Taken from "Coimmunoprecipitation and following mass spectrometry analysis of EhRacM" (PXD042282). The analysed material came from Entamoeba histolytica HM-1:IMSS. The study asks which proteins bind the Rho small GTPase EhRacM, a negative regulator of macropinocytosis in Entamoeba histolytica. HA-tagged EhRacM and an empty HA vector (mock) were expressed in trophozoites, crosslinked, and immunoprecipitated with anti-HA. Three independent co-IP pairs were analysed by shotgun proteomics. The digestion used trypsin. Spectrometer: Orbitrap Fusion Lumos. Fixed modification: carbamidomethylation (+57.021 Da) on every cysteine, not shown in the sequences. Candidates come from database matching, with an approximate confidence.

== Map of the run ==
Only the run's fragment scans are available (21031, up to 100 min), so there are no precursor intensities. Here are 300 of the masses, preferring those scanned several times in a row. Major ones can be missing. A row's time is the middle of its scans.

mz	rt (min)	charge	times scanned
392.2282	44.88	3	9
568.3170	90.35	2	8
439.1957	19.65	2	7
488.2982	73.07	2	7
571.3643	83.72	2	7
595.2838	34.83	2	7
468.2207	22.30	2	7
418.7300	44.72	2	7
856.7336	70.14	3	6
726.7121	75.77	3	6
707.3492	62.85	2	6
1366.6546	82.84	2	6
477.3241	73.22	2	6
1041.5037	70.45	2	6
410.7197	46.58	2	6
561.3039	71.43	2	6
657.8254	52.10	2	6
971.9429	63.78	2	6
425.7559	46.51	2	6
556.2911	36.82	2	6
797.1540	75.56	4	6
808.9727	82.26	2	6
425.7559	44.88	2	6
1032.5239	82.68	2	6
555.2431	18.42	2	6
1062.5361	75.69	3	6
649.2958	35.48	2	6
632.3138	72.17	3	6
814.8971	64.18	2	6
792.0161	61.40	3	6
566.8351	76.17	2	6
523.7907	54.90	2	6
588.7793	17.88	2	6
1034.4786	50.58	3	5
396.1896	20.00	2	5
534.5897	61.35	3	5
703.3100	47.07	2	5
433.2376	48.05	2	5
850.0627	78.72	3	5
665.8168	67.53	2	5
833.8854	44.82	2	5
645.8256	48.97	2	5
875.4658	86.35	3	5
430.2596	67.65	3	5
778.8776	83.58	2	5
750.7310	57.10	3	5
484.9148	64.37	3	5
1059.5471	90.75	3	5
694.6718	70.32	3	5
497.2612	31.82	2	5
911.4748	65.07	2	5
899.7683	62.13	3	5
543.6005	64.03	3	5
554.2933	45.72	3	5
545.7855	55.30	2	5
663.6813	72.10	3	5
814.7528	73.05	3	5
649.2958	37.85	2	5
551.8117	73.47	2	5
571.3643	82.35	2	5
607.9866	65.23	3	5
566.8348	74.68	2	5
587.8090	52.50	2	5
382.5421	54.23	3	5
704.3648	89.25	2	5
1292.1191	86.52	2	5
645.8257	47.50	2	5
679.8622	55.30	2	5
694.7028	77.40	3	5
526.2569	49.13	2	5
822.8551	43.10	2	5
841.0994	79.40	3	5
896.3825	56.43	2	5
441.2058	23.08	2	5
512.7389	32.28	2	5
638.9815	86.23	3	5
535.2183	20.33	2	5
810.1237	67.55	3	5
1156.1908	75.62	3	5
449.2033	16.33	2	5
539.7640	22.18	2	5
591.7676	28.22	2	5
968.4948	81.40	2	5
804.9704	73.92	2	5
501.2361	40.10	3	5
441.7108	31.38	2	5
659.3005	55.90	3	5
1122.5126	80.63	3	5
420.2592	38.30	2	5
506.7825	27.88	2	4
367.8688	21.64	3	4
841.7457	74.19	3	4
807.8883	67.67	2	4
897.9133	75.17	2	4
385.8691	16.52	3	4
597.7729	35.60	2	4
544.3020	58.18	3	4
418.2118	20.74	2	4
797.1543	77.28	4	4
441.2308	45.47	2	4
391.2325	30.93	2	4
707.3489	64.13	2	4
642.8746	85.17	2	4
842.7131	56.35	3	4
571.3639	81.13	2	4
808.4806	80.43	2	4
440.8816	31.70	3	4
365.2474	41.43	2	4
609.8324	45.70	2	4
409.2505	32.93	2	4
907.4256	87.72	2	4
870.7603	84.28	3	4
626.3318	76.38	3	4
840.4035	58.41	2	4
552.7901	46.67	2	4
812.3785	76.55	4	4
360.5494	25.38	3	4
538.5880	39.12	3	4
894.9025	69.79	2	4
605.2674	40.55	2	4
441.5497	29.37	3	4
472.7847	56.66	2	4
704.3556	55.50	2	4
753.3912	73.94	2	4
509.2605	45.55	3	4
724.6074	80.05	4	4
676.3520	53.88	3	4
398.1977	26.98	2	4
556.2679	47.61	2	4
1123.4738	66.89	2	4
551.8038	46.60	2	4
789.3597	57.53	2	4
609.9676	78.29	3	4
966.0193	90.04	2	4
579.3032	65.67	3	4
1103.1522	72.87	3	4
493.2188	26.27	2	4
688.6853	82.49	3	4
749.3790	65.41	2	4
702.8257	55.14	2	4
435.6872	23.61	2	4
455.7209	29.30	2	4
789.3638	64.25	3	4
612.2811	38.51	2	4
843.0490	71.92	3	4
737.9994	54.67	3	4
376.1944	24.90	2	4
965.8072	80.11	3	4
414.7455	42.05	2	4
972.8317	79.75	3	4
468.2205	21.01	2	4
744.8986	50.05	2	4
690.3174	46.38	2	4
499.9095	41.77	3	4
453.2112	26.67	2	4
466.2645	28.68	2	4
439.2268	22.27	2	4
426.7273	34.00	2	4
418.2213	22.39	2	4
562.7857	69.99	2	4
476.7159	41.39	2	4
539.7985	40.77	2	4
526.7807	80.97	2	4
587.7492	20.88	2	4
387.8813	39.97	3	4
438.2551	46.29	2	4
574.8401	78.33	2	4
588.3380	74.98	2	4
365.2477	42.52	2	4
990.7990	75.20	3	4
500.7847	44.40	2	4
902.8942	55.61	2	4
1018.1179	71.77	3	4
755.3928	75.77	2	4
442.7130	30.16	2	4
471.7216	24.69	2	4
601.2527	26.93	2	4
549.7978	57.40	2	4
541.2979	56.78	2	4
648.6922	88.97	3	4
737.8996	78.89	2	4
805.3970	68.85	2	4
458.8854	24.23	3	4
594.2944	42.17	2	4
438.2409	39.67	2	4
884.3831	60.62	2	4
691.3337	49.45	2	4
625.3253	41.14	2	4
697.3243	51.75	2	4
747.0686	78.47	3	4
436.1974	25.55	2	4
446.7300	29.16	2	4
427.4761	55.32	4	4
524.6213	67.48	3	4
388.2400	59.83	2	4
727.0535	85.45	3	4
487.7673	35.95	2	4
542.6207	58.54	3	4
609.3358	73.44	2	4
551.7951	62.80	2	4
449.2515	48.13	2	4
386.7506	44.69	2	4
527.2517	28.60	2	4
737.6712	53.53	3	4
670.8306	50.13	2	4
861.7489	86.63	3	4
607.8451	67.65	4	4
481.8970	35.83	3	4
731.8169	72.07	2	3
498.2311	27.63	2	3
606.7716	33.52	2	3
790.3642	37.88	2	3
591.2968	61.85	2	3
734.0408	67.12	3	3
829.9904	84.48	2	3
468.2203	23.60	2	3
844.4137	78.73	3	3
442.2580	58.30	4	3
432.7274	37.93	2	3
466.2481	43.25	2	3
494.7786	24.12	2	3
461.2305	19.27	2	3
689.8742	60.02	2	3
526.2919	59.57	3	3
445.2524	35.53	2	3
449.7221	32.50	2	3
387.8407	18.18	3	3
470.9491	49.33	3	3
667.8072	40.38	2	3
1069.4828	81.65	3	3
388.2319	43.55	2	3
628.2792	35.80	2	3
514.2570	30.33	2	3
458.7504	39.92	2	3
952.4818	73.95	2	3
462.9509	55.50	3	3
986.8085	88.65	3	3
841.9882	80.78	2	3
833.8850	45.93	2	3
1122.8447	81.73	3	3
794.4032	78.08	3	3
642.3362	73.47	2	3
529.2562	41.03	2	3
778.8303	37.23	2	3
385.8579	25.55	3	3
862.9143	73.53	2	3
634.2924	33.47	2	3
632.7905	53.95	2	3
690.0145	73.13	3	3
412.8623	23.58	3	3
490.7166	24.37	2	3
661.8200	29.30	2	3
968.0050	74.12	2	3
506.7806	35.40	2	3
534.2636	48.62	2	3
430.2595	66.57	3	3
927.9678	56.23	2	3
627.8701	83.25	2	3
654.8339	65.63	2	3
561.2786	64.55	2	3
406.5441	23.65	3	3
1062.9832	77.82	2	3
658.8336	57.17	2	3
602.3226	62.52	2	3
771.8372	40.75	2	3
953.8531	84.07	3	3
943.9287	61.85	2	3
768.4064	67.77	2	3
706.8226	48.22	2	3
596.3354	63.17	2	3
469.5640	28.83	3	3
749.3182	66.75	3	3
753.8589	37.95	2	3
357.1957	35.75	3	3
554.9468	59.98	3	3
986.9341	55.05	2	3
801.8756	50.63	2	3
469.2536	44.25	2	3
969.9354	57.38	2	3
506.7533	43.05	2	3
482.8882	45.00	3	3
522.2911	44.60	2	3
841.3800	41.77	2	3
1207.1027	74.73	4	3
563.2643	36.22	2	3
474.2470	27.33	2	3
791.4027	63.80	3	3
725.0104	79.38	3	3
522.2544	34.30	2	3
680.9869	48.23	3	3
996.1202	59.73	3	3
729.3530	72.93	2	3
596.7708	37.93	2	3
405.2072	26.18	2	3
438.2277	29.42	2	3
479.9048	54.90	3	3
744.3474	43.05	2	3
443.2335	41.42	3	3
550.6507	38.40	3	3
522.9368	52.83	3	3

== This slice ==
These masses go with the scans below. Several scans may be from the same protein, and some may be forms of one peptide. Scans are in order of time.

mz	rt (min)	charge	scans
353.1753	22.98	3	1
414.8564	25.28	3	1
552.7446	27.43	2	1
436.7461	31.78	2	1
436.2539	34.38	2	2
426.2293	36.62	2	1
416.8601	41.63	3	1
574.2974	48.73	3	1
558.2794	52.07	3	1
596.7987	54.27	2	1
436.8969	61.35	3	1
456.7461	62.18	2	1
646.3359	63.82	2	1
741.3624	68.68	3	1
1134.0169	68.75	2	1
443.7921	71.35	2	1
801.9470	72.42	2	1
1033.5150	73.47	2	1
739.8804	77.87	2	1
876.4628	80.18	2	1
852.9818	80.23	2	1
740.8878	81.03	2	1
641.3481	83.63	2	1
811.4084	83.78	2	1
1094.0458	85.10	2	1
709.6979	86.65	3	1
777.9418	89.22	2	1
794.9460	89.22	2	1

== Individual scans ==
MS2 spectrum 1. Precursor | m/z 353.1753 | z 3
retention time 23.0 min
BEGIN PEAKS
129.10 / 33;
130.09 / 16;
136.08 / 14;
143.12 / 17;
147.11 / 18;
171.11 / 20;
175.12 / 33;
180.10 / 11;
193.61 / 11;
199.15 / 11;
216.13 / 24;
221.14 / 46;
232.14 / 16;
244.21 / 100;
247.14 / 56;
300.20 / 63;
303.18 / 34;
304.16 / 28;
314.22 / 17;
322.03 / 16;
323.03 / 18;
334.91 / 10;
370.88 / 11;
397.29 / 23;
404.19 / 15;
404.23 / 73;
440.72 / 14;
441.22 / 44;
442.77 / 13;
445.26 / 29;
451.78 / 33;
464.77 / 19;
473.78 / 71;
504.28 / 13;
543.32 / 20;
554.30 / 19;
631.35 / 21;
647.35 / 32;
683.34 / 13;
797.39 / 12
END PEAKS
Assignment: IM(+15.99)NELHER, very likely
Protein: Glycogen debranching enzyme, putative (EHI_098360, C4LXB9)
Annotated peaks: [(175.12, "y1 +R"), (304.16, "y2 +E"), (441.22, "y3 +H"), (554.30, "y4 +L"), (683.34, "y5 +E"), (797.39, "y6 +N")]

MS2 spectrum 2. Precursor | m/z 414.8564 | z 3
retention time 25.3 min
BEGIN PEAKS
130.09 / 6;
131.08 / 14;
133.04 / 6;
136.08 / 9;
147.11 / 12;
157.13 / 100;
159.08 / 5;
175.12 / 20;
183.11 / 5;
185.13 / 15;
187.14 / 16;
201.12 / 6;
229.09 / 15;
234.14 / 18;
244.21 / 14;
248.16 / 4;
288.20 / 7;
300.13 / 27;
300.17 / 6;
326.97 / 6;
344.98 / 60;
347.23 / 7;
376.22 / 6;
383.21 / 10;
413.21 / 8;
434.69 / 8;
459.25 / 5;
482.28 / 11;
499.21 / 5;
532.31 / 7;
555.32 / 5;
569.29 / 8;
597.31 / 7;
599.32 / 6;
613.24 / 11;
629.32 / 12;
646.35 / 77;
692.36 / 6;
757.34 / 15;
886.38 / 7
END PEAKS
Assignment: LNEECDGHIR, very likely
Protein: RNA recognition motif domain containing protein (EHI_105200, C4M125)
Annotated peaks: [(175.12, "y1 +R"), (288.20, "y2 +I"), (482.28, "y4 +GH"), (597.31, "y5 +D"), (757.34, "y6 +C"), (886.38, "y7 +E"), (434.69, "y7-H2O^2+"), (499.21, "y8-H2O^2+"), (133.04, "immonium C(cam)")]

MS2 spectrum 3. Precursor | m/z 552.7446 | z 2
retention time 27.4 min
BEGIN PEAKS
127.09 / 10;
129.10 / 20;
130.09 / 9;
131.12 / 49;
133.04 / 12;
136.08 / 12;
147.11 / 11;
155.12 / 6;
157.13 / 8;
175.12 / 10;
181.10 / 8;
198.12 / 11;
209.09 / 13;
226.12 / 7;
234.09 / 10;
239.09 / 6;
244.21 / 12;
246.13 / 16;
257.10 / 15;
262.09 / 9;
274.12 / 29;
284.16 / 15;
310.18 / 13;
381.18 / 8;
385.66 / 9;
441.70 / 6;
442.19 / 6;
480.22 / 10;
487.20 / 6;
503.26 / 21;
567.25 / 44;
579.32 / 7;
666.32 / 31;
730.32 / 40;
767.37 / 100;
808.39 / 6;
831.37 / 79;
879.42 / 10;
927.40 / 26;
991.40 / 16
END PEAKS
Assignment: ICTYSGM(+15.99)TR, near certain
Protein: Uncharacterized protein (EHI_020350, C4M7U7)
Annotated peaks: [(175.12, "y1 +R"), (480.22, "y4 +GM(+15.99)T"), (567.25, "y5 +S"), (730.32, "y6 +Y"), (831.37, "y7 +T"), (991.40, "y8 +C"), (274.12, "b2 +IC"), (503.26, "y5-CH4SO"), (666.32, "y6-CH4SO"), (767.37, "y7-CH4SO"), (927.40, "y8-CH4SO"), (487.20, "y8-H2O^2+"), (246.13, "a2"), (133.04, "immonium C(cam)"), (136.08, "immonium Y")]

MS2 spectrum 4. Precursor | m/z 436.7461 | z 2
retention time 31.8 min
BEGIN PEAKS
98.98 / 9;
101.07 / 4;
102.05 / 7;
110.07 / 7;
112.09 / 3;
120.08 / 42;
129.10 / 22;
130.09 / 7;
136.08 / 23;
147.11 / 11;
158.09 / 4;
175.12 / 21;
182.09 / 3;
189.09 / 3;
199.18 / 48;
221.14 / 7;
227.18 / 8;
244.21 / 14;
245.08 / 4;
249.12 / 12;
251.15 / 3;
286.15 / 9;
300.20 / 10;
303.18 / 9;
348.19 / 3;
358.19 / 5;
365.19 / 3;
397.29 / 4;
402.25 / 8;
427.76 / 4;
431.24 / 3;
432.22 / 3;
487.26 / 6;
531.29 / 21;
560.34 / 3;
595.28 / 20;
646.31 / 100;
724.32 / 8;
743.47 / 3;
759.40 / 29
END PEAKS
Assignment: IIDEVQR, near certain
Protein: Cell surface protease gp63, putative (EHI_200230, C4M7M4)
Annotated peaks: [(175.12, "y1 +R"), (303.18, "y2 +Q"), (402.25, "y3 +V"), (531.29, "y4 +E"), (646.31, "y5 +D"), (759.40, "y6 +I"), (227.18, "b2 +II"), (158.09, "y1-NH3"), (286.15, "y2-NH3"), (199.18, "a2"), (245.08, "DE internal"), (101.07, "immonium Q"), (102.05, "immonium E"), (112.09, "immonium R-NH3")]

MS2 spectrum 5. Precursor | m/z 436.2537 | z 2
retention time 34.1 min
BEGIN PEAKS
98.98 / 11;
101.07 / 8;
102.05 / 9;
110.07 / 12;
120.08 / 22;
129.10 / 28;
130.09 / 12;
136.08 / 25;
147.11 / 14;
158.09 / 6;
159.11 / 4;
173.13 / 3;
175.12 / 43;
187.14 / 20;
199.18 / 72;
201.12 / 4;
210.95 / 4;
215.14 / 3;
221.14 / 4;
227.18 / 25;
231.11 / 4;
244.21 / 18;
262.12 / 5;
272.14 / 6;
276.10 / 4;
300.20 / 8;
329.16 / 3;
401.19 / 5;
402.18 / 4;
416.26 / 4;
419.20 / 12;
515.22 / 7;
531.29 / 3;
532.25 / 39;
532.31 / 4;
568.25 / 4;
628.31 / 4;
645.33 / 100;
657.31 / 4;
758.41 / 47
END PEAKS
Assignment: ILINNER, very likely
Protein: TPR1-like CTLH-containing domain-containing protein (EHI_138520, C4M3J4)
Annotated peaks: [(175.12, "y1 +R"), (532.25, "y4 +NNE"), (645.33, "y5 +I"), (758.41, "y6 +L"), (227.18, "b2 +IL"), (158.09, "y1-NH3"), (515.22, "y4-NH3"), (628.31, "y5-NH3"), (199.18, "a2"), (102.05, "immonium E")]

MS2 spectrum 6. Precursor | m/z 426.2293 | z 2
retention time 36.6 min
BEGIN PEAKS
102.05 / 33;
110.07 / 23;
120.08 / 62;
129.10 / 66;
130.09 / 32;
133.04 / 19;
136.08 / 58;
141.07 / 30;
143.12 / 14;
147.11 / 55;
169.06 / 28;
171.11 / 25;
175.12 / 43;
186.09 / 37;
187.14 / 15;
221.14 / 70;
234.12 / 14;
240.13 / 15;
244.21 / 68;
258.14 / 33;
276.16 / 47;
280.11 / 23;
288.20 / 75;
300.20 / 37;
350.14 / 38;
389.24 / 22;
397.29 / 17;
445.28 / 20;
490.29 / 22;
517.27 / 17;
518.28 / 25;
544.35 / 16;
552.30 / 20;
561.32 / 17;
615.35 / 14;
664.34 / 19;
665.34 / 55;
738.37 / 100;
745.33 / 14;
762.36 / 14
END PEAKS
Assignment: LGEYIEK, near certain
Protein: Glycogen debranching enzyme, putative (EHI_098360, C4LXB9)
Annotated peaks: [(147.11, "y1 +K"), (276.16, "y2 +E"), (389.24, "y3 +I"), (552.30, "y4 +Y"), (738.37, "y6 +GE"), (171.11, "b2 +LG"), (129.10, "y1-H2O"), (130.09, "y1-NH3"), (258.14, "y2-H2O"), (143.12, "a2"), (350.14, "GEY internal"), (102.05, "immonium E"), (136.08, "immonium Y")]

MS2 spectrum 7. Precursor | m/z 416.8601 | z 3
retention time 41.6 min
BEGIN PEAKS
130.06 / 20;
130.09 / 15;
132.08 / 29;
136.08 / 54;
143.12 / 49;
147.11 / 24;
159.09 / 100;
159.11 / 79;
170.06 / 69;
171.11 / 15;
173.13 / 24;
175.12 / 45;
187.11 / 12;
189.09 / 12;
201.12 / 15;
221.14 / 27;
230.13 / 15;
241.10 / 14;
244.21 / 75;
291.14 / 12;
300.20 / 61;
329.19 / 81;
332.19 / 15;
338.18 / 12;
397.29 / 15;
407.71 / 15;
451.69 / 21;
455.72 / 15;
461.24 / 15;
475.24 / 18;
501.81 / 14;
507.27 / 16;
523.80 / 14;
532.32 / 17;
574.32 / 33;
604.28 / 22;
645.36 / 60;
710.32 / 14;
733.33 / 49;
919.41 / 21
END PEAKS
Assignment: IDTWEEHYR, near certain
Protein: Glycogen debranching enzyme, putative (EHI_098360, C4LXB9)
Annotated peaks: [(175.12, "y1 +R"), (338.18, "y2 +Y"), (475.24, "y3 +H"), (604.28, "y4 +E"), (733.33, "y5 +E"), (919.41, "y6 +W"), (451.69, "y6-NH3^2+"), (201.12, "a2"), (136.08, "immonium Y"), (159.09, "immonium W")]

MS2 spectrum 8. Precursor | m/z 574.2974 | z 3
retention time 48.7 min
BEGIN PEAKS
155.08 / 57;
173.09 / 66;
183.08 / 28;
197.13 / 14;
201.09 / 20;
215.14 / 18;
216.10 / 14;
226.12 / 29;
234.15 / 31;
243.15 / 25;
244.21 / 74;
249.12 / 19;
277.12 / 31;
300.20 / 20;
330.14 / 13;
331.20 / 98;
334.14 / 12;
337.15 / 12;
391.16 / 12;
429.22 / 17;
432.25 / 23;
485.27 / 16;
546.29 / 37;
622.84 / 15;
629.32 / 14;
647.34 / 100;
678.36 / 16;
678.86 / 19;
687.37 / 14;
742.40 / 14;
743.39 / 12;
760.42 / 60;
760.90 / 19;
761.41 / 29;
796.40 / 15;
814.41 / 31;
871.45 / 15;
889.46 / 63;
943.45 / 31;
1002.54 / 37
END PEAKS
Assignment: EAFENKLEITNTPSK, near certain
Protein: Uncharacterized protein (EHI_020350, C4M7U7)
Annotated peaks: [(234.15, "y2 +SK"), (331.20, "y3 +P"), (432.25, "y4 +T"), (546.29, "y5 +N"), (647.34, "y6 +T"), (760.42, "y7 +I"), (889.46, "y8 +E"), (1002.54, "y9 +L"), (622.84, "y11^2+ +NK"), (687.37, "y12^2+ +E"), (760.90, "y13^2+ +F"), (201.09, "b2 +EA"), (629.32, "y6-H2O"), (743.39, "y7-NH3"), (871.45, "y8-H2O"), (678.36, "y12-H2O^2+"), (678.86, "y12-NH3^2+"), (183.08, "b2-H2O"), (330.14, "b3-H2O"), (814.41, "b7-H2O"), (943.45, "b8-H2O"), (173.09, "a2"), (197.13, "IT-H2O internal"), (215.14, "IT internal"), (216.10, "TN internal"), (243.15, "NK internal"), (249.12, "FE-CO internal"), (277.12, "FE internal"), (391.16, "FEN internal"), (485.27, "ENKL internal"), (761.41, "y13^2+ isotope")]

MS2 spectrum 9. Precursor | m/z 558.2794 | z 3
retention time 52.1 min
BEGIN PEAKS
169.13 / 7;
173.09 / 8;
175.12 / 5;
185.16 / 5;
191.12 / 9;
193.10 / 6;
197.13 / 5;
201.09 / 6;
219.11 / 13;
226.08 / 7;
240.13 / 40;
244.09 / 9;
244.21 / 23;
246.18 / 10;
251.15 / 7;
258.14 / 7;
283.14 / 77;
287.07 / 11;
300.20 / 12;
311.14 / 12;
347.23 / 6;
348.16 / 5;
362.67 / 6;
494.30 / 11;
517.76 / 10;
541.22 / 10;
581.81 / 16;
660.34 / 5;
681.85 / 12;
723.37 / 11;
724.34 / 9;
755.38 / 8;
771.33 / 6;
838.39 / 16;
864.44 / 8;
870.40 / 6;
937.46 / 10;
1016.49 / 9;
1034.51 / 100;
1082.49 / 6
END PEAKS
Assignment: YFAEKPVDNDFTVK, near certain
Protein: Uncharacterized protein (EHI_020350, C4M7U7)
Annotated peaks: [(246.18, "y2 +VK"), (347.23, "y3 +T"), (494.30, "y4 +F"), (723.37, "y6 +ND"), (838.39, "y7 +D"), (937.46, "y8 +V"), (1034.51, "y9 +P"), (517.76, "y9^2+"), (581.81, "y10^2+ +K"), (681.85, "y12^2+ +AE"), (755.38, "y13^2+ +F"), (311.14, "b2 +YF"), (283.14, "a2"), (169.13, "PV-CO internal"), (173.09, "AE-CO internal"), (191.12, "FA-CO internal"), (197.13, "PV internal"), (201.09, "AE internal"), (219.11, "FA internal"), (240.13, "EK-H2O internal"), (258.14, "EK internal"), (348.16, "FAE internal"), (541.22, "PVDND internal")]

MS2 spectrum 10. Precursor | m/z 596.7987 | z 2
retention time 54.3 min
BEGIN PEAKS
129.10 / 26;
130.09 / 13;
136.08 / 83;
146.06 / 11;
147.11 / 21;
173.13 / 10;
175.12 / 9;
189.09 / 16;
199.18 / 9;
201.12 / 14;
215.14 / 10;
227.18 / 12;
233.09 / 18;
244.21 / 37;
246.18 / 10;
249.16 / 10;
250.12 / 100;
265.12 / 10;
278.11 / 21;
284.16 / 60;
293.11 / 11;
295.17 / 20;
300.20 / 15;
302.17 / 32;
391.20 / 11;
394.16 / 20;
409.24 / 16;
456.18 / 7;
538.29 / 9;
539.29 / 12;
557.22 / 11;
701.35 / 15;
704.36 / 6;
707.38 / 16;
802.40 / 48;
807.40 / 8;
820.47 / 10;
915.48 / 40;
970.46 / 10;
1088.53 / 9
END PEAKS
Assignment: NYITYEYVK, near certain
Protein: Uncharacterized protein (EHI_020350, C4M7U7)
Annotated peaks: [(147.11, "y1 +K"), (246.18, "y2 +V"), (409.24, "y3 +Y"), (538.29, "y4 +E"), (701.35, "y5 +Y"), (802.40, "y6 +T"), (915.48, "y7 +I"), (278.11, "b2 +NY"), (391.20, "b3 +I"), (129.10, "y1-H2O"), (130.09, "y1-NH3"), (250.12, "a2"), (215.14, "IT internal"), (265.12, "TY internal"), (293.11, "YE internal"), (394.16, "TYE internal"), (456.18, "YEY internal"), (557.22, "TYEY internal"), (136.08, "immonium Y")]

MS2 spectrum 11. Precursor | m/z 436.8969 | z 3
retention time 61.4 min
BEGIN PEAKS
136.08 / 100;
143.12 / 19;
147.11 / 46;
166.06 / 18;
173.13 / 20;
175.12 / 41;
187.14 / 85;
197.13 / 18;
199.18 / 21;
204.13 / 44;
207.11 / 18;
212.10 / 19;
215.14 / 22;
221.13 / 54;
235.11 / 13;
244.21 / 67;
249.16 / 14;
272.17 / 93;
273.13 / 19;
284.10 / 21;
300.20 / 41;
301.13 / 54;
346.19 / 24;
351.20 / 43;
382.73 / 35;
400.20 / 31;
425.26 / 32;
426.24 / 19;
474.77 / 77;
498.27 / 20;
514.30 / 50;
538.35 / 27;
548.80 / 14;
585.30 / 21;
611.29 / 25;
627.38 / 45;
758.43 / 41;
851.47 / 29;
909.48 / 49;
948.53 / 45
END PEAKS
Assignment: VYHPNISFFGK, near certain
Protein: Ubiquitin-conjugating enzyme family protein (EHI_164400, C4M1S2)
Annotated peaks: [(147.11, "y1 +K"), (204.13, "y2 +G"), (351.20, "y3 +F"), (498.27, "y4 +F"), (585.30, "y5 +S"), (909.48, "y8 +PNI"), (400.20, "b3 +VYH"), (611.29, "b5 +PN"), (136.08, "immonium Y")]

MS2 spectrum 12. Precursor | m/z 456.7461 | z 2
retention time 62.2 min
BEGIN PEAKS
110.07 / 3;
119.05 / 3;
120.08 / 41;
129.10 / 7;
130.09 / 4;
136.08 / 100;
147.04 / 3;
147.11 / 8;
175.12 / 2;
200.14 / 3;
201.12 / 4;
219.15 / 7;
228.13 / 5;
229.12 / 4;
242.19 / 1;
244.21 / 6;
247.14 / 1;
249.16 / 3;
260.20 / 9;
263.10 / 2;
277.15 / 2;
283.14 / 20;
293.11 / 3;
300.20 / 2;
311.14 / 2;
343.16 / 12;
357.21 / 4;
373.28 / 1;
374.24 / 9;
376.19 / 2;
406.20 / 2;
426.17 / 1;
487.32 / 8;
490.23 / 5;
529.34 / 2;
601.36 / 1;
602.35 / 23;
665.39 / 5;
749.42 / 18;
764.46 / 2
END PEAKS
Assignment: YFDINLK, near certain
Protein: Uncharacterized protein (EHI_020350, C4M7U7)
Annotated peaks: [(147.11, "y1 +K"), (260.20, "y2 +L"), (374.24, "y3 +N"), (487.32, "y4 +I"), (602.35, "y5 +D"), (749.42, "y6 +F"), (311.14, "b2 +YF"), (426.17, "b3 +D"), (129.10, "y1-H2O"), (130.09, "y1-NH3"), (242.19, "y2-H2O"), (357.21, "y3-NH3"), (283.14, "a2"), (200.14, "IN-CO internal"), (201.12, "DI-CO internal"), (228.13, "IN internal"), (229.12, "DI internal"), (263.10, "FD internal"), (343.16, "DIN internal"), (490.23, "FDIN internal"), (120.08, "immonium F"), (136.08, "immonium Y")]
Likely interfering peptide: FVEYLLK (2+), giving b2 247.14, y3 373.28, b3 376.19, y5 665.39, y6 764.46

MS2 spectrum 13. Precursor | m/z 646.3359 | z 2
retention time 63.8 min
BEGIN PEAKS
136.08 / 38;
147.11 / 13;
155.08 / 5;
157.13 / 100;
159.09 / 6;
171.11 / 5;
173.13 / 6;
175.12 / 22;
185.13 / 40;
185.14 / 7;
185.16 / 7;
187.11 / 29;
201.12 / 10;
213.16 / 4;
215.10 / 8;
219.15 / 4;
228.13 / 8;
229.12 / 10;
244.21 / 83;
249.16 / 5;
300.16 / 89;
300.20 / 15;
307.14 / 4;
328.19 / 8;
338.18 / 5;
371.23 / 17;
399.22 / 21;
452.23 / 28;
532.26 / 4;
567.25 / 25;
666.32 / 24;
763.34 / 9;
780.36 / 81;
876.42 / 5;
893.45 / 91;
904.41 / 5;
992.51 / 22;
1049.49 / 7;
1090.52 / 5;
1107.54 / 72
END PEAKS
Assignment: AIDVLNVDNYR, near certain
Protein: Glycogen debranching enzyme, putative (EHI_098360, C4LXB9)
Annotated peaks: [(175.12, "y1 +R"), (338.18, "y2 +Y"), (452.23, "y3 +N"), (567.25, "y4 +D"), (666.32, "y5 +V"), (780.36, "y6 +N"), (893.45, "y7 +L"), (992.51, "y8 +V"), (1107.54, "y9 +D"), (185.13, "b2 +AI"), (300.16, "b3 +D"), (399.22, "b4 +V"), (763.34, "y6-NH3"), (876.42, "y7-NH3"), (1090.52, "y9-NH3"), (157.13, "a2"), (371.23, "a4"), (185.16, "VL-CO internal"), (187.11, "DV-CO internal"), (201.12, "ID-CO internal"), (213.16, "VL internal"), (215.10, "DV internal"), (228.13, "LN internal"), (229.12, "ID internal"), (328.19, "IDV internal"), (136.08, "immonium Y")]

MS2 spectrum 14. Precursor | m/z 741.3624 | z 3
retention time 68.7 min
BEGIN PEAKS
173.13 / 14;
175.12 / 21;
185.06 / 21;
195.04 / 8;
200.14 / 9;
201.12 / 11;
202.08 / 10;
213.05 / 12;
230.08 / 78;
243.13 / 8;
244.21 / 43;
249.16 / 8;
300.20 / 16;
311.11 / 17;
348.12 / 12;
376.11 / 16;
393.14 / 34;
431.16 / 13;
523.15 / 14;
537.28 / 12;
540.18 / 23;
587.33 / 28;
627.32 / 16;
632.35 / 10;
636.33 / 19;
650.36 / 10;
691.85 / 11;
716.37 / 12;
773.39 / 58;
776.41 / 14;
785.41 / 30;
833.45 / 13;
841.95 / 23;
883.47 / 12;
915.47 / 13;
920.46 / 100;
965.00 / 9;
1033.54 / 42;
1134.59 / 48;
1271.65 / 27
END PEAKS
Assignment: DNYM(+15.99)IGLQHTIFGEGNLQR, near certain
Protein: Uncharacterized protein (EHI_020350, C4M7U7)
Annotated peaks: [(175.12, "y1 +R"), (587.33, "y5"), (716.37, "y6 +E"), (773.39, "y7 +G"), (920.46, "y8 +F"), (1033.54, "y9 +I"), (1134.59, "y10 +T"), (1271.65, "y11 +H"), (636.33, "y11^2+"), (785.41, "y14^2+ +GLQ"), (841.95, "y15^2+ +I"), (915.47, "y16^2+ +M(+15.99)"), (230.08, "b2 +DN"), (393.14, "b3 +Y"), (540.18, "b4 +M(+15.99)"), (627.32, "y11-H2O^2+"), (691.85, "y12-NH3^2+"), (776.41, "y14-H2O^2+"), (883.47, "y16-CH4SO^2+"), (213.05, "b2-NH3"), (376.11, "b3-NH3"), (523.15, "b4-NH3"), (202.08, "a2"), (311.11, "YM(+15.99) internal")]

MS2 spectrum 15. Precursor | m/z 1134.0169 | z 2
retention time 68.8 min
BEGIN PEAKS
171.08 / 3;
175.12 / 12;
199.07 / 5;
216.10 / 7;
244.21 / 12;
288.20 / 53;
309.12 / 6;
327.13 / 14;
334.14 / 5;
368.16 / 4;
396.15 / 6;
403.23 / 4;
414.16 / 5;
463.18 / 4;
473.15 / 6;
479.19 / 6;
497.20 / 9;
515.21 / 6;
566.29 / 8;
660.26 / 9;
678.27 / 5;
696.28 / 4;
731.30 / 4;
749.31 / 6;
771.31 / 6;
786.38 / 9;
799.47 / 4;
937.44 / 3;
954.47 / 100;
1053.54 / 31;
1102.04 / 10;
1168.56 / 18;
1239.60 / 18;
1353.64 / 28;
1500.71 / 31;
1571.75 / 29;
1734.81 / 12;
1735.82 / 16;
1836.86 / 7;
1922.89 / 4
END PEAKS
Assignment: ESQSTYAFNADVPAGYYDIR, near certain
Protein: Uncharacterized protein (EHI_020350, C4M7U7)
Annotated peaks: [(175.12, "y1 +R"), (288.20, "y2 +I"), (403.23, "y3 +D"), (566.29, "y4 +Y"), (786.38, "y6 +GY"), (954.47, "y8 +PA"), (1053.54, "y9 +V"), (1168.56, "y10 +D"), (1239.60, "y11 +A"), (1353.64, "y12 +N"), (1500.71, "y13 +F"), (1571.75, "y14 +A"), (1734.81, "y15 +Y"), (1922.89, "y17 +ST"), (696.28, "b6"), (937.44, "y8-NH3"), (199.07, "b2-H2O"), (327.13, "b3-H2O"), (414.16, "b4-H2O"), (515.21, "b5-H2O"), (678.27, "b6-H2O"), (749.31, "b7-H2O"), (216.10, "SQ internal"), (1735.82, "y15 isotope")]

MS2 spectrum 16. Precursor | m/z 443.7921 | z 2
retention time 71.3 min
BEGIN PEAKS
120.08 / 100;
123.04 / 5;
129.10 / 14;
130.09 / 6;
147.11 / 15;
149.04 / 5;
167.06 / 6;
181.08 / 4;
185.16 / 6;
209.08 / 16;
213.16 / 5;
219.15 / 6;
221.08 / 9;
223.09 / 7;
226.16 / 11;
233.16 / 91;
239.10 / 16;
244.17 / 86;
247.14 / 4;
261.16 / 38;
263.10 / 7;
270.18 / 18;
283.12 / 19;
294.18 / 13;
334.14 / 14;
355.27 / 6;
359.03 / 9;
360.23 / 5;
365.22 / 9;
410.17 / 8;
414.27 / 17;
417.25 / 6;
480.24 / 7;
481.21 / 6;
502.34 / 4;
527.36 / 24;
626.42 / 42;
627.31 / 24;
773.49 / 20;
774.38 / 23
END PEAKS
Assignment: LFVIGLPK, near certain
Protein: RNA recognition motif domain containing protein (EHI_105200, C4M125)
Annotated peaks: [(147.11, "y1 +K"), (244.17, "y2 +P"), (414.27, "y4 +GL"), (527.36, "y5 +I"), (626.42, "y6 +V"), (773.49, "y7 +F"), (261.16, "b2 +LF"), (360.23, "b3 +V"), (129.10, "y1-H2O"), (130.09, "y1-NH3"), (226.16, "y2-H2O"), (233.16, "a2"), (185.16, "VI-CO internal"), (213.16, "VI internal"), (219.15, "FV-CO internal"), (247.14, "FV internal"), (270.18, "VIG internal"), (417.25, "FVIG internal"), (120.08, "immonium F")]
Likely interfering peptide: IFFDAFK (2+), giving y2 294.18, y3 365.22, y4 480.24, y5 627.31, y6 774.38

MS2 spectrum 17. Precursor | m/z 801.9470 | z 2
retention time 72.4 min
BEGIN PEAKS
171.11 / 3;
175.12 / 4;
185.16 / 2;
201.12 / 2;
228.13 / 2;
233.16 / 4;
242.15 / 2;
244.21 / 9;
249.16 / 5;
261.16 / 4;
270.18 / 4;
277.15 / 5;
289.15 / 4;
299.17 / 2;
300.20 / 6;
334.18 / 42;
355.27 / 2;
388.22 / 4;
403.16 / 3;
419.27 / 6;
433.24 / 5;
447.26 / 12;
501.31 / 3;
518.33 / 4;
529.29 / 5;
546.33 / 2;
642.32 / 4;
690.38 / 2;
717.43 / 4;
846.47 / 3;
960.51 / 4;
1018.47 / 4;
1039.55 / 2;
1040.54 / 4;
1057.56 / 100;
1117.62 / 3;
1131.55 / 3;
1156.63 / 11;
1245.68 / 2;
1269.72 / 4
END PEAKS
Assignment: GLYLVPNETSLLQR, near certain
Protein: TPR1-like CTLH-containing domain-containing protein (EHI_138520, C4M3J4)
Annotated peaks: [(175.12, "y1 +R"), (717.43, "y6"), (846.47, "y7 +E"), (960.51, "y8 +N"), (1057.56, "y9 +P"), (529.29, "y9^2+"), (1156.63, "y10 +V"), (1269.72, "y11 +L"), (171.11, "b2 +GL"), (334.18, "b3 +Y"), (447.26, "b4 +L"), (546.33, "b5 +V"), (1039.55, "y9-H2O"), (1040.54, "y9-NH3"), (419.27, "a4"), (518.33, "a5"), (201.12, "SL internal"), (242.15, "LQ internal"), (249.16, "LY-CO internal"), (277.15, "LY internal")]

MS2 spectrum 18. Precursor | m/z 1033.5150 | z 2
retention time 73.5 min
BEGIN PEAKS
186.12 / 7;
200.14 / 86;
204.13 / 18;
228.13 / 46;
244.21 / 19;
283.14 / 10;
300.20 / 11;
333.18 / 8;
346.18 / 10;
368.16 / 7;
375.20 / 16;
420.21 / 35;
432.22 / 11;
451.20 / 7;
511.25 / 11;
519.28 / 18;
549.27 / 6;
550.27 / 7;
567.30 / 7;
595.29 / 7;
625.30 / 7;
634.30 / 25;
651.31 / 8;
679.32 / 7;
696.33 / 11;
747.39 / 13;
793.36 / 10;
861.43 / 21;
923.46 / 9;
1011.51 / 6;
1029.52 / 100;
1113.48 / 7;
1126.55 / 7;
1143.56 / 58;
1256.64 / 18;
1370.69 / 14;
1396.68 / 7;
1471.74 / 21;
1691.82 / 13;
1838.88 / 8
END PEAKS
Assignment: NIFGYTNINPANLDVSEGK, near certain
Protein: Cell surface protease gp63, putative (EHI_200230, C4M7M4)
Annotated peaks: [(204.13, "y2 +GK"), (333.18, "y3 +E"), (420.21, "y4 +S"), (519.28, "y5 +V"), (634.30, "y6 +D"), (747.39, "y7 +L"), (861.43, "y8 +N"), (1029.52, "y10 +PA"), (1143.56, "y11 +N"), (1256.64, "y12 +I"), (1370.69, "y13 +N"), (1471.74, "y14 +T"), (1691.82, "y16 +GY"), (1838.88, "y17 +F"), (228.13, "b2 +NI"), (375.20, "b3 +F"), (432.22, "b4 +G"), (595.29, "b5 +Y"), (696.33, "b6 +T"), (923.46, "b8 +NI"), (186.12, "y2-H2O"), (1011.51, "y10-H2O"), (1126.55, "y11-NH3"), (679.32, "b6-NH3"), (793.36, "b7-NH3"), (200.14, "a2"), (567.30, "a5"), (283.14, "NPA internal"), (368.16, "FGY internal"), (511.25, "PANLD internal")]

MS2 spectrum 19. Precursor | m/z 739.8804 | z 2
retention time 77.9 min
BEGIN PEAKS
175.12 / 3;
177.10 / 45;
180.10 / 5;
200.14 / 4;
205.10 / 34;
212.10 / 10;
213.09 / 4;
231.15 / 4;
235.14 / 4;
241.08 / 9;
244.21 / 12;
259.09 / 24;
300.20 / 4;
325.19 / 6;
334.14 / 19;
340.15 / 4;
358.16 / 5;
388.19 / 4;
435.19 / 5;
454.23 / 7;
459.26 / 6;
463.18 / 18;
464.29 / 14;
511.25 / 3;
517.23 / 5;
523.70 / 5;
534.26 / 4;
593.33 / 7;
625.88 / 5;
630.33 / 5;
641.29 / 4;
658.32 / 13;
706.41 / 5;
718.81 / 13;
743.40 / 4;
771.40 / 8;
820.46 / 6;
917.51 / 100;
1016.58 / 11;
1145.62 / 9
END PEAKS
Assignment: GFEEVPNLEGFIK, near certain
Protein: Glycogen debranching enzyme, putative (EHI_098360, C4LXB9)
Annotated peaks: [(464.29, "y4"), (593.33, "y5 +E"), (706.41, "y6 +L"), (820.46, "y7 +N"), (917.51, "y8 +P"), (459.26, "y8^2+"), (1016.58, "y9 +V"), (1145.62, "y10 +E"), (205.10, "b2 +GF"), (334.14, "b3 +E"), (463.18, "b4 +E"), (641.29, "b6-H2O"), (177.10, "a2"), (435.19, "a4"), (212.10, "PN internal"), (241.08, "EE-H2O internal"), (259.09, "EE internal"), (325.19, "PNL internal"), (340.15, "EEV-H2O internal"), (358.16, "EEV internal"), (454.23, "PNLE internal"), (511.25, "PNLEG internal"), (658.32, "PNLEGF internal")]

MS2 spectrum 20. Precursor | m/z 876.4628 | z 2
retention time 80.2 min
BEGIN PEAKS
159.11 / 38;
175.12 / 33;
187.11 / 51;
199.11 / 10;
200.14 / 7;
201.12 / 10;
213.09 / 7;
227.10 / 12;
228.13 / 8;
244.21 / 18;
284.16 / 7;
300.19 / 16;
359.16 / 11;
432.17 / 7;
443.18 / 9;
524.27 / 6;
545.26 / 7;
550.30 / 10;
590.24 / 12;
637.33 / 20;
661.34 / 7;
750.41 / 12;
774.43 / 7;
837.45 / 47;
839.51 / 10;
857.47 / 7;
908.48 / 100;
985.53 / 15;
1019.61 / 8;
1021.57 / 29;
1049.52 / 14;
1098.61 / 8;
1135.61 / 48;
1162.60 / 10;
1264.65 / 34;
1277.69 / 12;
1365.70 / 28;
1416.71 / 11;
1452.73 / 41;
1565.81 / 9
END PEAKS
Assignment: SVLSTENIASLSFLDR, near certain
Protein: Cell surface protease gp63, putative (EHI_200230, C4M7M4)
Annotated peaks: [(175.12, "y1 +R"), (550.30, "y4 +FLD"), (637.33, "y5 +S"), (750.41, "y6 +L"), (837.45, "y7 +S"), (908.48, "y8 +A"), (1021.57, "y9 +I"), (1135.61, "y10 +N"), (1264.65, "y11 +E"), (1365.70, "y12 +T"), (1452.73, "y13 +S"), (1565.81, "y14 +L"), (187.11, "b2 +SV"), (300.19, "b3 +L"), (159.11, "a2"), (200.14, "NI-CO internal"), (201.12, "LS internal"), (228.13, "NI internal"), (432.17, "STEN internal")]

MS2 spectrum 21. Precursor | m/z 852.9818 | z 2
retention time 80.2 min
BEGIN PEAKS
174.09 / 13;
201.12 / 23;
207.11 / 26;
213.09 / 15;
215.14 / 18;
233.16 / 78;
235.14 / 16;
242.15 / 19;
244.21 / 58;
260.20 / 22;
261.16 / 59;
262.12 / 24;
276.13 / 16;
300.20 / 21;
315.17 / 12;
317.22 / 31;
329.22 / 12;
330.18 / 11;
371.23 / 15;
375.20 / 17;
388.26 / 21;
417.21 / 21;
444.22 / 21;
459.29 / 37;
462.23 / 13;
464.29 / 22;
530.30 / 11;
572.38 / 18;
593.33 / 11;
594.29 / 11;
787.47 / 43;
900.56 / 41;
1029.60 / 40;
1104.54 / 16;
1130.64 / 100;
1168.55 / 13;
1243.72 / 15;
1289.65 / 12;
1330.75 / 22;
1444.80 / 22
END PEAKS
Assignment: LFNSLTEINTLAQLK, near certain
Protein: TPR1-like CTLH-containing domain-containing protein (EHI_138520, C4M3J4)
Annotated peaks: [(260.20, "y2 +LK"), (388.26, "y3 +Q"), (459.29, "y4 +A"), (572.38, "y5 +L"), (787.47, "y7 +NT"), (900.56, "y8 +I"), (1029.60, "y9 +E"), (1130.64, "y10 +T"), (1243.72, "y11 +L"), (1330.75, "y12 +S"), (1444.80, "y13 +N"), (261.16, "b2 +LF"), (375.20, "b3 +N"), (462.23, "b4 +S"), (371.23, "y3-NH3"), (444.22, "b4-H2O"), (233.16, "a2"), (201.12, "SL internal"), (215.14, "LT internal"), (242.15, "QL internal"), (262.12, "FN internal"), (315.17, "NSL internal")]

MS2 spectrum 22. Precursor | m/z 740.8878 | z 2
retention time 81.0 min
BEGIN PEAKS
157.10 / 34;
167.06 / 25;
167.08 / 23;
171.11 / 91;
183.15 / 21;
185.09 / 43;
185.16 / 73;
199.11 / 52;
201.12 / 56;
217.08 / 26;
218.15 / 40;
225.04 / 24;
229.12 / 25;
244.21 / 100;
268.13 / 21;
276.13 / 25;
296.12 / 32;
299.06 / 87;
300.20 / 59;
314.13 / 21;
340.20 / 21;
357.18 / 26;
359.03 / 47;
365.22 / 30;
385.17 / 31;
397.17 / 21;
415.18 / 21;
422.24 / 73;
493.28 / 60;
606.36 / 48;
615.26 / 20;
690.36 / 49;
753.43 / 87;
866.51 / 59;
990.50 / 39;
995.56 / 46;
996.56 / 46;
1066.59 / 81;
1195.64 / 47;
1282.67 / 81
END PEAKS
Assignment: TPSEAELFLAGFAK, near certain
Protein: G domain-containing protein (EHI_118800, C4LYM8)
Annotated peaks: [(218.15, "y2 +AK"), (365.22, "y3 +F"), (422.24, "y4 +G"), (493.28, "y5 +A"), (606.36, "y6 +L"), (753.43, "y7 +F"), (866.51, "y8 +L"), (995.56, "y9 +E"), (1066.59, "y10 +A"), (1195.64, "y11 +E"), (1282.67, "y12 +S"), (690.36, "y13^2+ +P"), (199.11, "b2 +TP"), (415.18, "b4 +SE"), (615.26, "b6 +AE"), (201.12, "y2-NH3"), (268.13, "b3-H2O"), (397.17, "b4-H2O"), (171.11, "a2"), (157.10, "PS-CO internal"), (167.08, "PS-H2O internal"), (185.09, "PS internal"), (217.08, "SE internal"), (276.13, "AGF internal"), (296.12, "PSE-H2O internal"), (314.13, "PSE internal"), (385.17, "PSEA internal"), (996.56, "y9 isotope")]

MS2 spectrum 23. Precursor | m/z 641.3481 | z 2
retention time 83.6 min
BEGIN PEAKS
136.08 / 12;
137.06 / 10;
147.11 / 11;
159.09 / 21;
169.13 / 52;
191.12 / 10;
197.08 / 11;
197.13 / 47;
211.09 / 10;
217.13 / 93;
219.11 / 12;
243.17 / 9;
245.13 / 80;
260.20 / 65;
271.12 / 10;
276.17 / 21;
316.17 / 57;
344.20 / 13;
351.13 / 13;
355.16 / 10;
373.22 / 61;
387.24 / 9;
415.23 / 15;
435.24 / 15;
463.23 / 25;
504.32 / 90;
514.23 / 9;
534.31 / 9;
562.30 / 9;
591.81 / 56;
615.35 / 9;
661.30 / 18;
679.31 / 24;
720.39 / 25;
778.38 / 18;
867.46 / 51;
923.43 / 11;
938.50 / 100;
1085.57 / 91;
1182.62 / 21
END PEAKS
Assignment: VPFAFSEPFKL, near certain
Protein: Uncharacterized protein (EHI_020350, C4M7U7)
Annotated peaks: [(260.20, "y2 +KL"), (504.32, "y4 +PF"), (720.39, "y6 +SE"), (867.46, "y7 +F"), (938.50, "y8 +A"), (1085.57, "y9 +F"), (1182.62, "y10 +P"), (591.81, "y10^2+"), (197.13, "b2 +VP"), (344.20, "b3 +F"), (415.23, "b4 +A"), (562.30, "b5 +F"), (778.38, "b7 +SE"), (243.17, "y2-NH3"), (615.35, "y5-H2O"), (169.13, "a2"), (387.24, "a4"), (534.31, "a5"), (191.12, "FA-CO internal"), (217.13, "PF-CO internal"), (219.11, "FA internal"), (245.13, "PF internal"), (276.17, "FK internal"), (316.17, "PFA internal"), (373.22, "PFK internal"), (463.23, "PFAF internal"), (679.31, "PFAFSE internal")]

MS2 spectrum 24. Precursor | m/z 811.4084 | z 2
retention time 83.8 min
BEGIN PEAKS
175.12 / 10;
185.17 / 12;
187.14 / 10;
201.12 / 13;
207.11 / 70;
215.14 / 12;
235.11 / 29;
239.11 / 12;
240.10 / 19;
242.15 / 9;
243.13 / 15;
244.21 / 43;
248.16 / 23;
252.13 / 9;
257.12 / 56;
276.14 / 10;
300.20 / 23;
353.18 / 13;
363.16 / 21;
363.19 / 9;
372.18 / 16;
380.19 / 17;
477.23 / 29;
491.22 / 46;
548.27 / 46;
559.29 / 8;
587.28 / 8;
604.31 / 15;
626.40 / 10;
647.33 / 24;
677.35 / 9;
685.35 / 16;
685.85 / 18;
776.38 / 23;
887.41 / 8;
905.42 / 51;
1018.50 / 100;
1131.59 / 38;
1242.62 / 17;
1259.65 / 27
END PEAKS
Assignment: SFQQIIEEVANDTK, near certain
Protein: WD domain containing protein (EHI_020290, C4M7U1)
Annotated peaks: [(248.16, "y2 +TK"), (363.19, "y3 +D"), (477.23, "y4 +N"), (548.27, "y5 +A"), (647.33, "y6 +V"), (776.38, "y7 +E"), (905.42, "y8 +E"), (1018.50, "y9 +I"), (1131.59, "y10 +I"), (235.11, "b2 +SF"), (363.16, "b3 +Q"), (491.22, "b4 +Q"), (604.31, "b5 +I"), (887.41, "y8-H2O"), (685.35, "y12-H2O^2+"), (685.85, "y12-NH3^2+"), (587.28, "b5-NH3"), (207.11, "a2"), (215.14, "IE-CO internal"), (242.15, "QI internal"), (243.13, "IE internal"), (257.12, "QQ internal"), (276.14, "FQ internal"), (372.18, "IEE internal")]

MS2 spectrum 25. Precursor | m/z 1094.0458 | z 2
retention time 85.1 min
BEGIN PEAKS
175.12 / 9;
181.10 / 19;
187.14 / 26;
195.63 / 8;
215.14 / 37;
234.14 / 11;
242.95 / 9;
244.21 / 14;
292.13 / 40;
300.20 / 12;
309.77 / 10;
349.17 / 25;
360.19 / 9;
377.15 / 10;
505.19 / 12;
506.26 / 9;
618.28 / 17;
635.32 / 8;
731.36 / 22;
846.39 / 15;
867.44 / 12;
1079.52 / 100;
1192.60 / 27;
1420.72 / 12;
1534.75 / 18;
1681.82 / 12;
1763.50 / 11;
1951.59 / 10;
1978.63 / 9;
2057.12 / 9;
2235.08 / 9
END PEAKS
Assignment: TLYQFNDLLPDEYLIDSK, near certain
Protein: TPR1-like CTLH-containing domain-containing protein (EHI_138520, C4M3J4)
Annotated peaks: [(234.14, "y2 +SK"), (349.17, "y3 +D"), (867.44, "y7"), (1079.52, "y9 +PD"), (1192.60, "y10 +L"), (1420.72, "y12 +DL"), (1534.75, "y13 +N"), (1681.82, "y14 +F"), (215.14, "b2 +TL"), (506.26, "b4 +YQ"), (360.19, "b3-H2O"), (635.32, "b5-H2O"), (187.14, "a2"), (292.13, "YQ internal"), (505.19, "PDEY internal"), (618.28, "PDEYL internal"), (731.36, "PDEYLI internal")]

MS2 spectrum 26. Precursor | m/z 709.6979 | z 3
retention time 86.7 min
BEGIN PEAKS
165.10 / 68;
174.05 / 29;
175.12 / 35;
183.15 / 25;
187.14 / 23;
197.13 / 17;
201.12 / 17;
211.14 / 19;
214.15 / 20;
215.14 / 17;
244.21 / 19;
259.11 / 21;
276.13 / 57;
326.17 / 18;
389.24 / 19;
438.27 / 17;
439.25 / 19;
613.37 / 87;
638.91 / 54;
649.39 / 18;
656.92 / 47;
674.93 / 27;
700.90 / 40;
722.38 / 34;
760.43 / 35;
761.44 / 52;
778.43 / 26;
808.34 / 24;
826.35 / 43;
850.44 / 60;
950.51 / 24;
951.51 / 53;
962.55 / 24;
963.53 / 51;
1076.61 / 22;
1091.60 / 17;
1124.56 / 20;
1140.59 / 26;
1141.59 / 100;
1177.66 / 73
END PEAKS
Assignment: LDNCHSVPLEALEFIIEK, very likely
Protein: Glycogen debranching enzyme, putative (EHI_098360, C4LXB9)
Annotated peaks: [(389.24, "y3 +IEK"), (649.39, "y5 +FI"), (778.43, "y6 +E"), (962.55, "y8 +AL"), (1091.60, "y9 +E"), (700.90, "y12^2+ +VPL"), (826.35, "b7"), (760.43, "y6-H2O"), (808.34, "b7-H2O"), (201.12, "a2")]
Likely interfering peptide: QLTLIQTIFGER (2+), giving y1 175.12, y6 722.38, y7 850.44, y8 963.53, y9 1076.61, y10 1177.66

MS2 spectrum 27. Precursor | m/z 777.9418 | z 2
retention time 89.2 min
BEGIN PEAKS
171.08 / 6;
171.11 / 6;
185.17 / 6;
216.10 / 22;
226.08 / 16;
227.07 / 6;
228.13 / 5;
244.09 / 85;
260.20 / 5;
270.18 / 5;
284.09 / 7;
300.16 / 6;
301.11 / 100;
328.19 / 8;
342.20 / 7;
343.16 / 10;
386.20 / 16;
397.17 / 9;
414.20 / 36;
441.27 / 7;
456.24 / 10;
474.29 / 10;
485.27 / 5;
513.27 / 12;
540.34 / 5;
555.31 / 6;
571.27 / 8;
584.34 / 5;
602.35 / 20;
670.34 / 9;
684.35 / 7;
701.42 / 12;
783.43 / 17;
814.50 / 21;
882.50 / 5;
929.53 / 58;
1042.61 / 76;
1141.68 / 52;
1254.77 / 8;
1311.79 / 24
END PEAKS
Assignment: NEGLVLDLVQDVIK, near certain
Protein: Deoxyhypusine synthase, putative (EHI_006030, C4M2N7)
Annotated peaks: [(260.20, "y2 +IK"), (474.29, "y4 +DV"), (602.35, "y5 +Q"), (701.42, "y6 +V"), (814.50, "y7 +L"), (929.53, "y8 +D"), (1042.61, "y9 +L"), (1141.68, "y10 +V"), (1254.77, "y11 +L"), (1311.79, "y12 +G"), (244.09, "b2 +NE"), (301.11, "b3 +G"), (414.20, "b4 +L"), (513.27, "b5 +V"), (584.34, "y5-H2O"), (226.08, "b2-H2O"), (227.07, "b2-NH3"), (284.09, "b3-NH3"), (397.17, "b4-NH3"), (216.10, "a2"), (386.20, "a4"), (485.27, "a5"), (171.11, "GL internal"), (228.13, "VQ internal"), (270.18, "GLV internal"), (300.16, "EGL internal"), (328.19, "VLD internal"), (342.20, "LDL internal"), (343.16, "VQD internal"), (441.27, "LVLD internal"), (456.24, "DLVQ internal")]

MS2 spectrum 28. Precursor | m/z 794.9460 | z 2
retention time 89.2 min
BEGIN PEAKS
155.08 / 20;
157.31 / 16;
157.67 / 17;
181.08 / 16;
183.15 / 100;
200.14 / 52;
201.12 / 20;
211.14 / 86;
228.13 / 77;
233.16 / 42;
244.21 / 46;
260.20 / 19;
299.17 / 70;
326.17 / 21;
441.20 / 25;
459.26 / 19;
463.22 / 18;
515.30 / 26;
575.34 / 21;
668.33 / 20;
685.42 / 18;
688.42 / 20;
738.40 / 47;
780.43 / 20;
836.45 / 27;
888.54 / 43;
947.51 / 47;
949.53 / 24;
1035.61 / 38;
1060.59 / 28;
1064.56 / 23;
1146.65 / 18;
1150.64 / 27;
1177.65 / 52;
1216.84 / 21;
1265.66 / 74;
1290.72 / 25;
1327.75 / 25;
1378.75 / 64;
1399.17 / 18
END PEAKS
Assignment: LPLDDFSLLDLSLK, near certain
Protein: Ras-GEF domain-containing protein (EHI_135780, C4M967)
Annotated peaks: [(260.20, "y2 +LK"), (575.34, "y5 +DLS"), (688.42, "y6 +L"), (888.54, "y8 +SL"), (1035.61, "y9 +F"), (1150.64, "y10 +D"), (1265.66, "y11 +D"), (1378.75, "y12 +L"), (738.40, "y13^2+ +P"), (211.14, "b2 +LP"), (183.15, "a2"), (326.17, "PLD internal"), (441.20, "PLDD internal"), (463.22, "DFSL internal")]

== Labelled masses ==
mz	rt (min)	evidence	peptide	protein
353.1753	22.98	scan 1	IM(+15.99)NELHER	Glycogen debranching enzyme, putative (C4LXB9)
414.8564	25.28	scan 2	LNEECDGHIR	RNA recognition motif domain containing protein (C4M125)
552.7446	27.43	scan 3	ICTYSGM(+15.99)TR	Uncharacterized protein (C4M7U7)
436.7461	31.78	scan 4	IIDEVQR	Cell surface protease gp63, putative (C4M7M4)
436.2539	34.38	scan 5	ILINNER	TPR1-like CTLH-containing domain-containing protein (C4M3J4)
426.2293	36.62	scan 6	LGEYIEK	Glycogen debranching enzyme, putative (C4LXB9)
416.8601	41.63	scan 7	IDTWEEHYR	Glycogen debranching enzyme, putative (C4LXB9)
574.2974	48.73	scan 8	EAFENKLEITNTPSK	Uncharacterized protein (C4M7U7)
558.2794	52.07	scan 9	YFAEKPVDNDFTVK	Uncharacterized protein (C4M7U7)
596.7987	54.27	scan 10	NYITYEYVK	Uncharacterized protein (C4M7U7)
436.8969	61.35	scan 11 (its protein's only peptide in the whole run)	VYHPNISFFGK	Ubiquitin-conjugating enzyme family protein (C4M1S2) (rests on one peptide)
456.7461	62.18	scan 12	YFDINLK	Uncharacterized protein (C4M7U7)
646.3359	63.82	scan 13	AIDVLNVDNYR	Glycogen debranching enzyme, putative (C4LXB9)
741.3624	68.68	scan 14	DNYM(+15.99)IGLQHTIFGEGNLQR	Uncharacterized protein (C4M7U7)
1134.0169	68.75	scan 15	ESQSTYAFNADVPAGYYDIR	Uncharacterized protein (C4M7U7)
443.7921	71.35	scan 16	LFVIGLPK	RNA recognition motif domain containing protein (C4M125)
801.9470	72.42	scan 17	GLYLVPNETSLLQR	TPR1-like CTLH-containing domain-containing protein (C4M3J4)
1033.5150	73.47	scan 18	NIFGYTNINPANLDVSEGK	Cell surface protease gp63, putative (C4M7M4)
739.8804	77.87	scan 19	GFEEVPNLEGFIK	Glycogen debranching enzyme, putative (C4LXB9)
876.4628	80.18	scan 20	SVLSTENIASLSFLDR	Cell surface protease gp63, putative (C4M7M4)
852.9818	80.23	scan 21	LFNSLTEINTLAQLK	TPR1-like CTLH-containing domain-containing protein (C4M3J4)
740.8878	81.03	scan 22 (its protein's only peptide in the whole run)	TPSEAELFLAGFAK	G domain-containing protein (C4LYM8) (rests on one peptide)
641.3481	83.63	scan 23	VPFAFSEPFKL	Uncharacterized protein (C4M7U7)
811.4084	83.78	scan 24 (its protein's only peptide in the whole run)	SFQQIIEEVANDTK	WD domain containing protein (C4M7U1) (rests on one peptide)
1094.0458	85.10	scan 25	TLYQFNDLLPDEYLIDSK	TPR1-like CTLH-containing domain-containing protein (C4M3J4)
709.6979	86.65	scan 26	LDNCHSVPLEALEFIIEK	Glycogen debranching enzyme, putative (C4LXB9)
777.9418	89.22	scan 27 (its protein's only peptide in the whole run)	NEGLVLDLVQDVIK	Deoxyhypusine synthase, putative (C4M2N7) (rests on one peptide)
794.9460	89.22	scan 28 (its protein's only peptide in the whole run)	LPLDDFSLLDLSLK	Ras-GEF domain-containing protein (C4M967) (rests on one peptide)

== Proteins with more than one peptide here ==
- Scans 1, 6, 7, 13, 19 and 26: 6 peptides of Glycogen debranching enzyme, putative (EHI_098360, C4LXB9). These scans cover residues 129-137, 349-372, 502-519, 677-684 and 904-910 of its 1428 residues.
- Scans 2 and 16: 2 peptides of RNA recognition motif domain containing protein (EHI_105200, C4M125). These scans cover residues 46-53 and 231-240 of its 264 residues.
- Scans 3, 8, 9, 10, 12, 14, 15 and 23: 8 peptides of Uncharacterized protein (EHI_020350, C4M7U7). These scans cover residues 5-19, 56-93, 111-124, 160-185 and 215-225 of its 225 residues.
- Scans 4, 18 and 20: 3 peptides of Cell surface protease gp63, putative (EHI_200230, C4M7M4). These scans cover residues 91-97, 178-196 and 401-416 of its 643 residues.
- Scans 5, 17, 21 and 25: 4 peptides of TPR1-like CTLH-containing domain-containing protein (EHI_138520, C4M3J4). These scans cover residues 101-115, 154-174 and 866-883 of its 963 residues.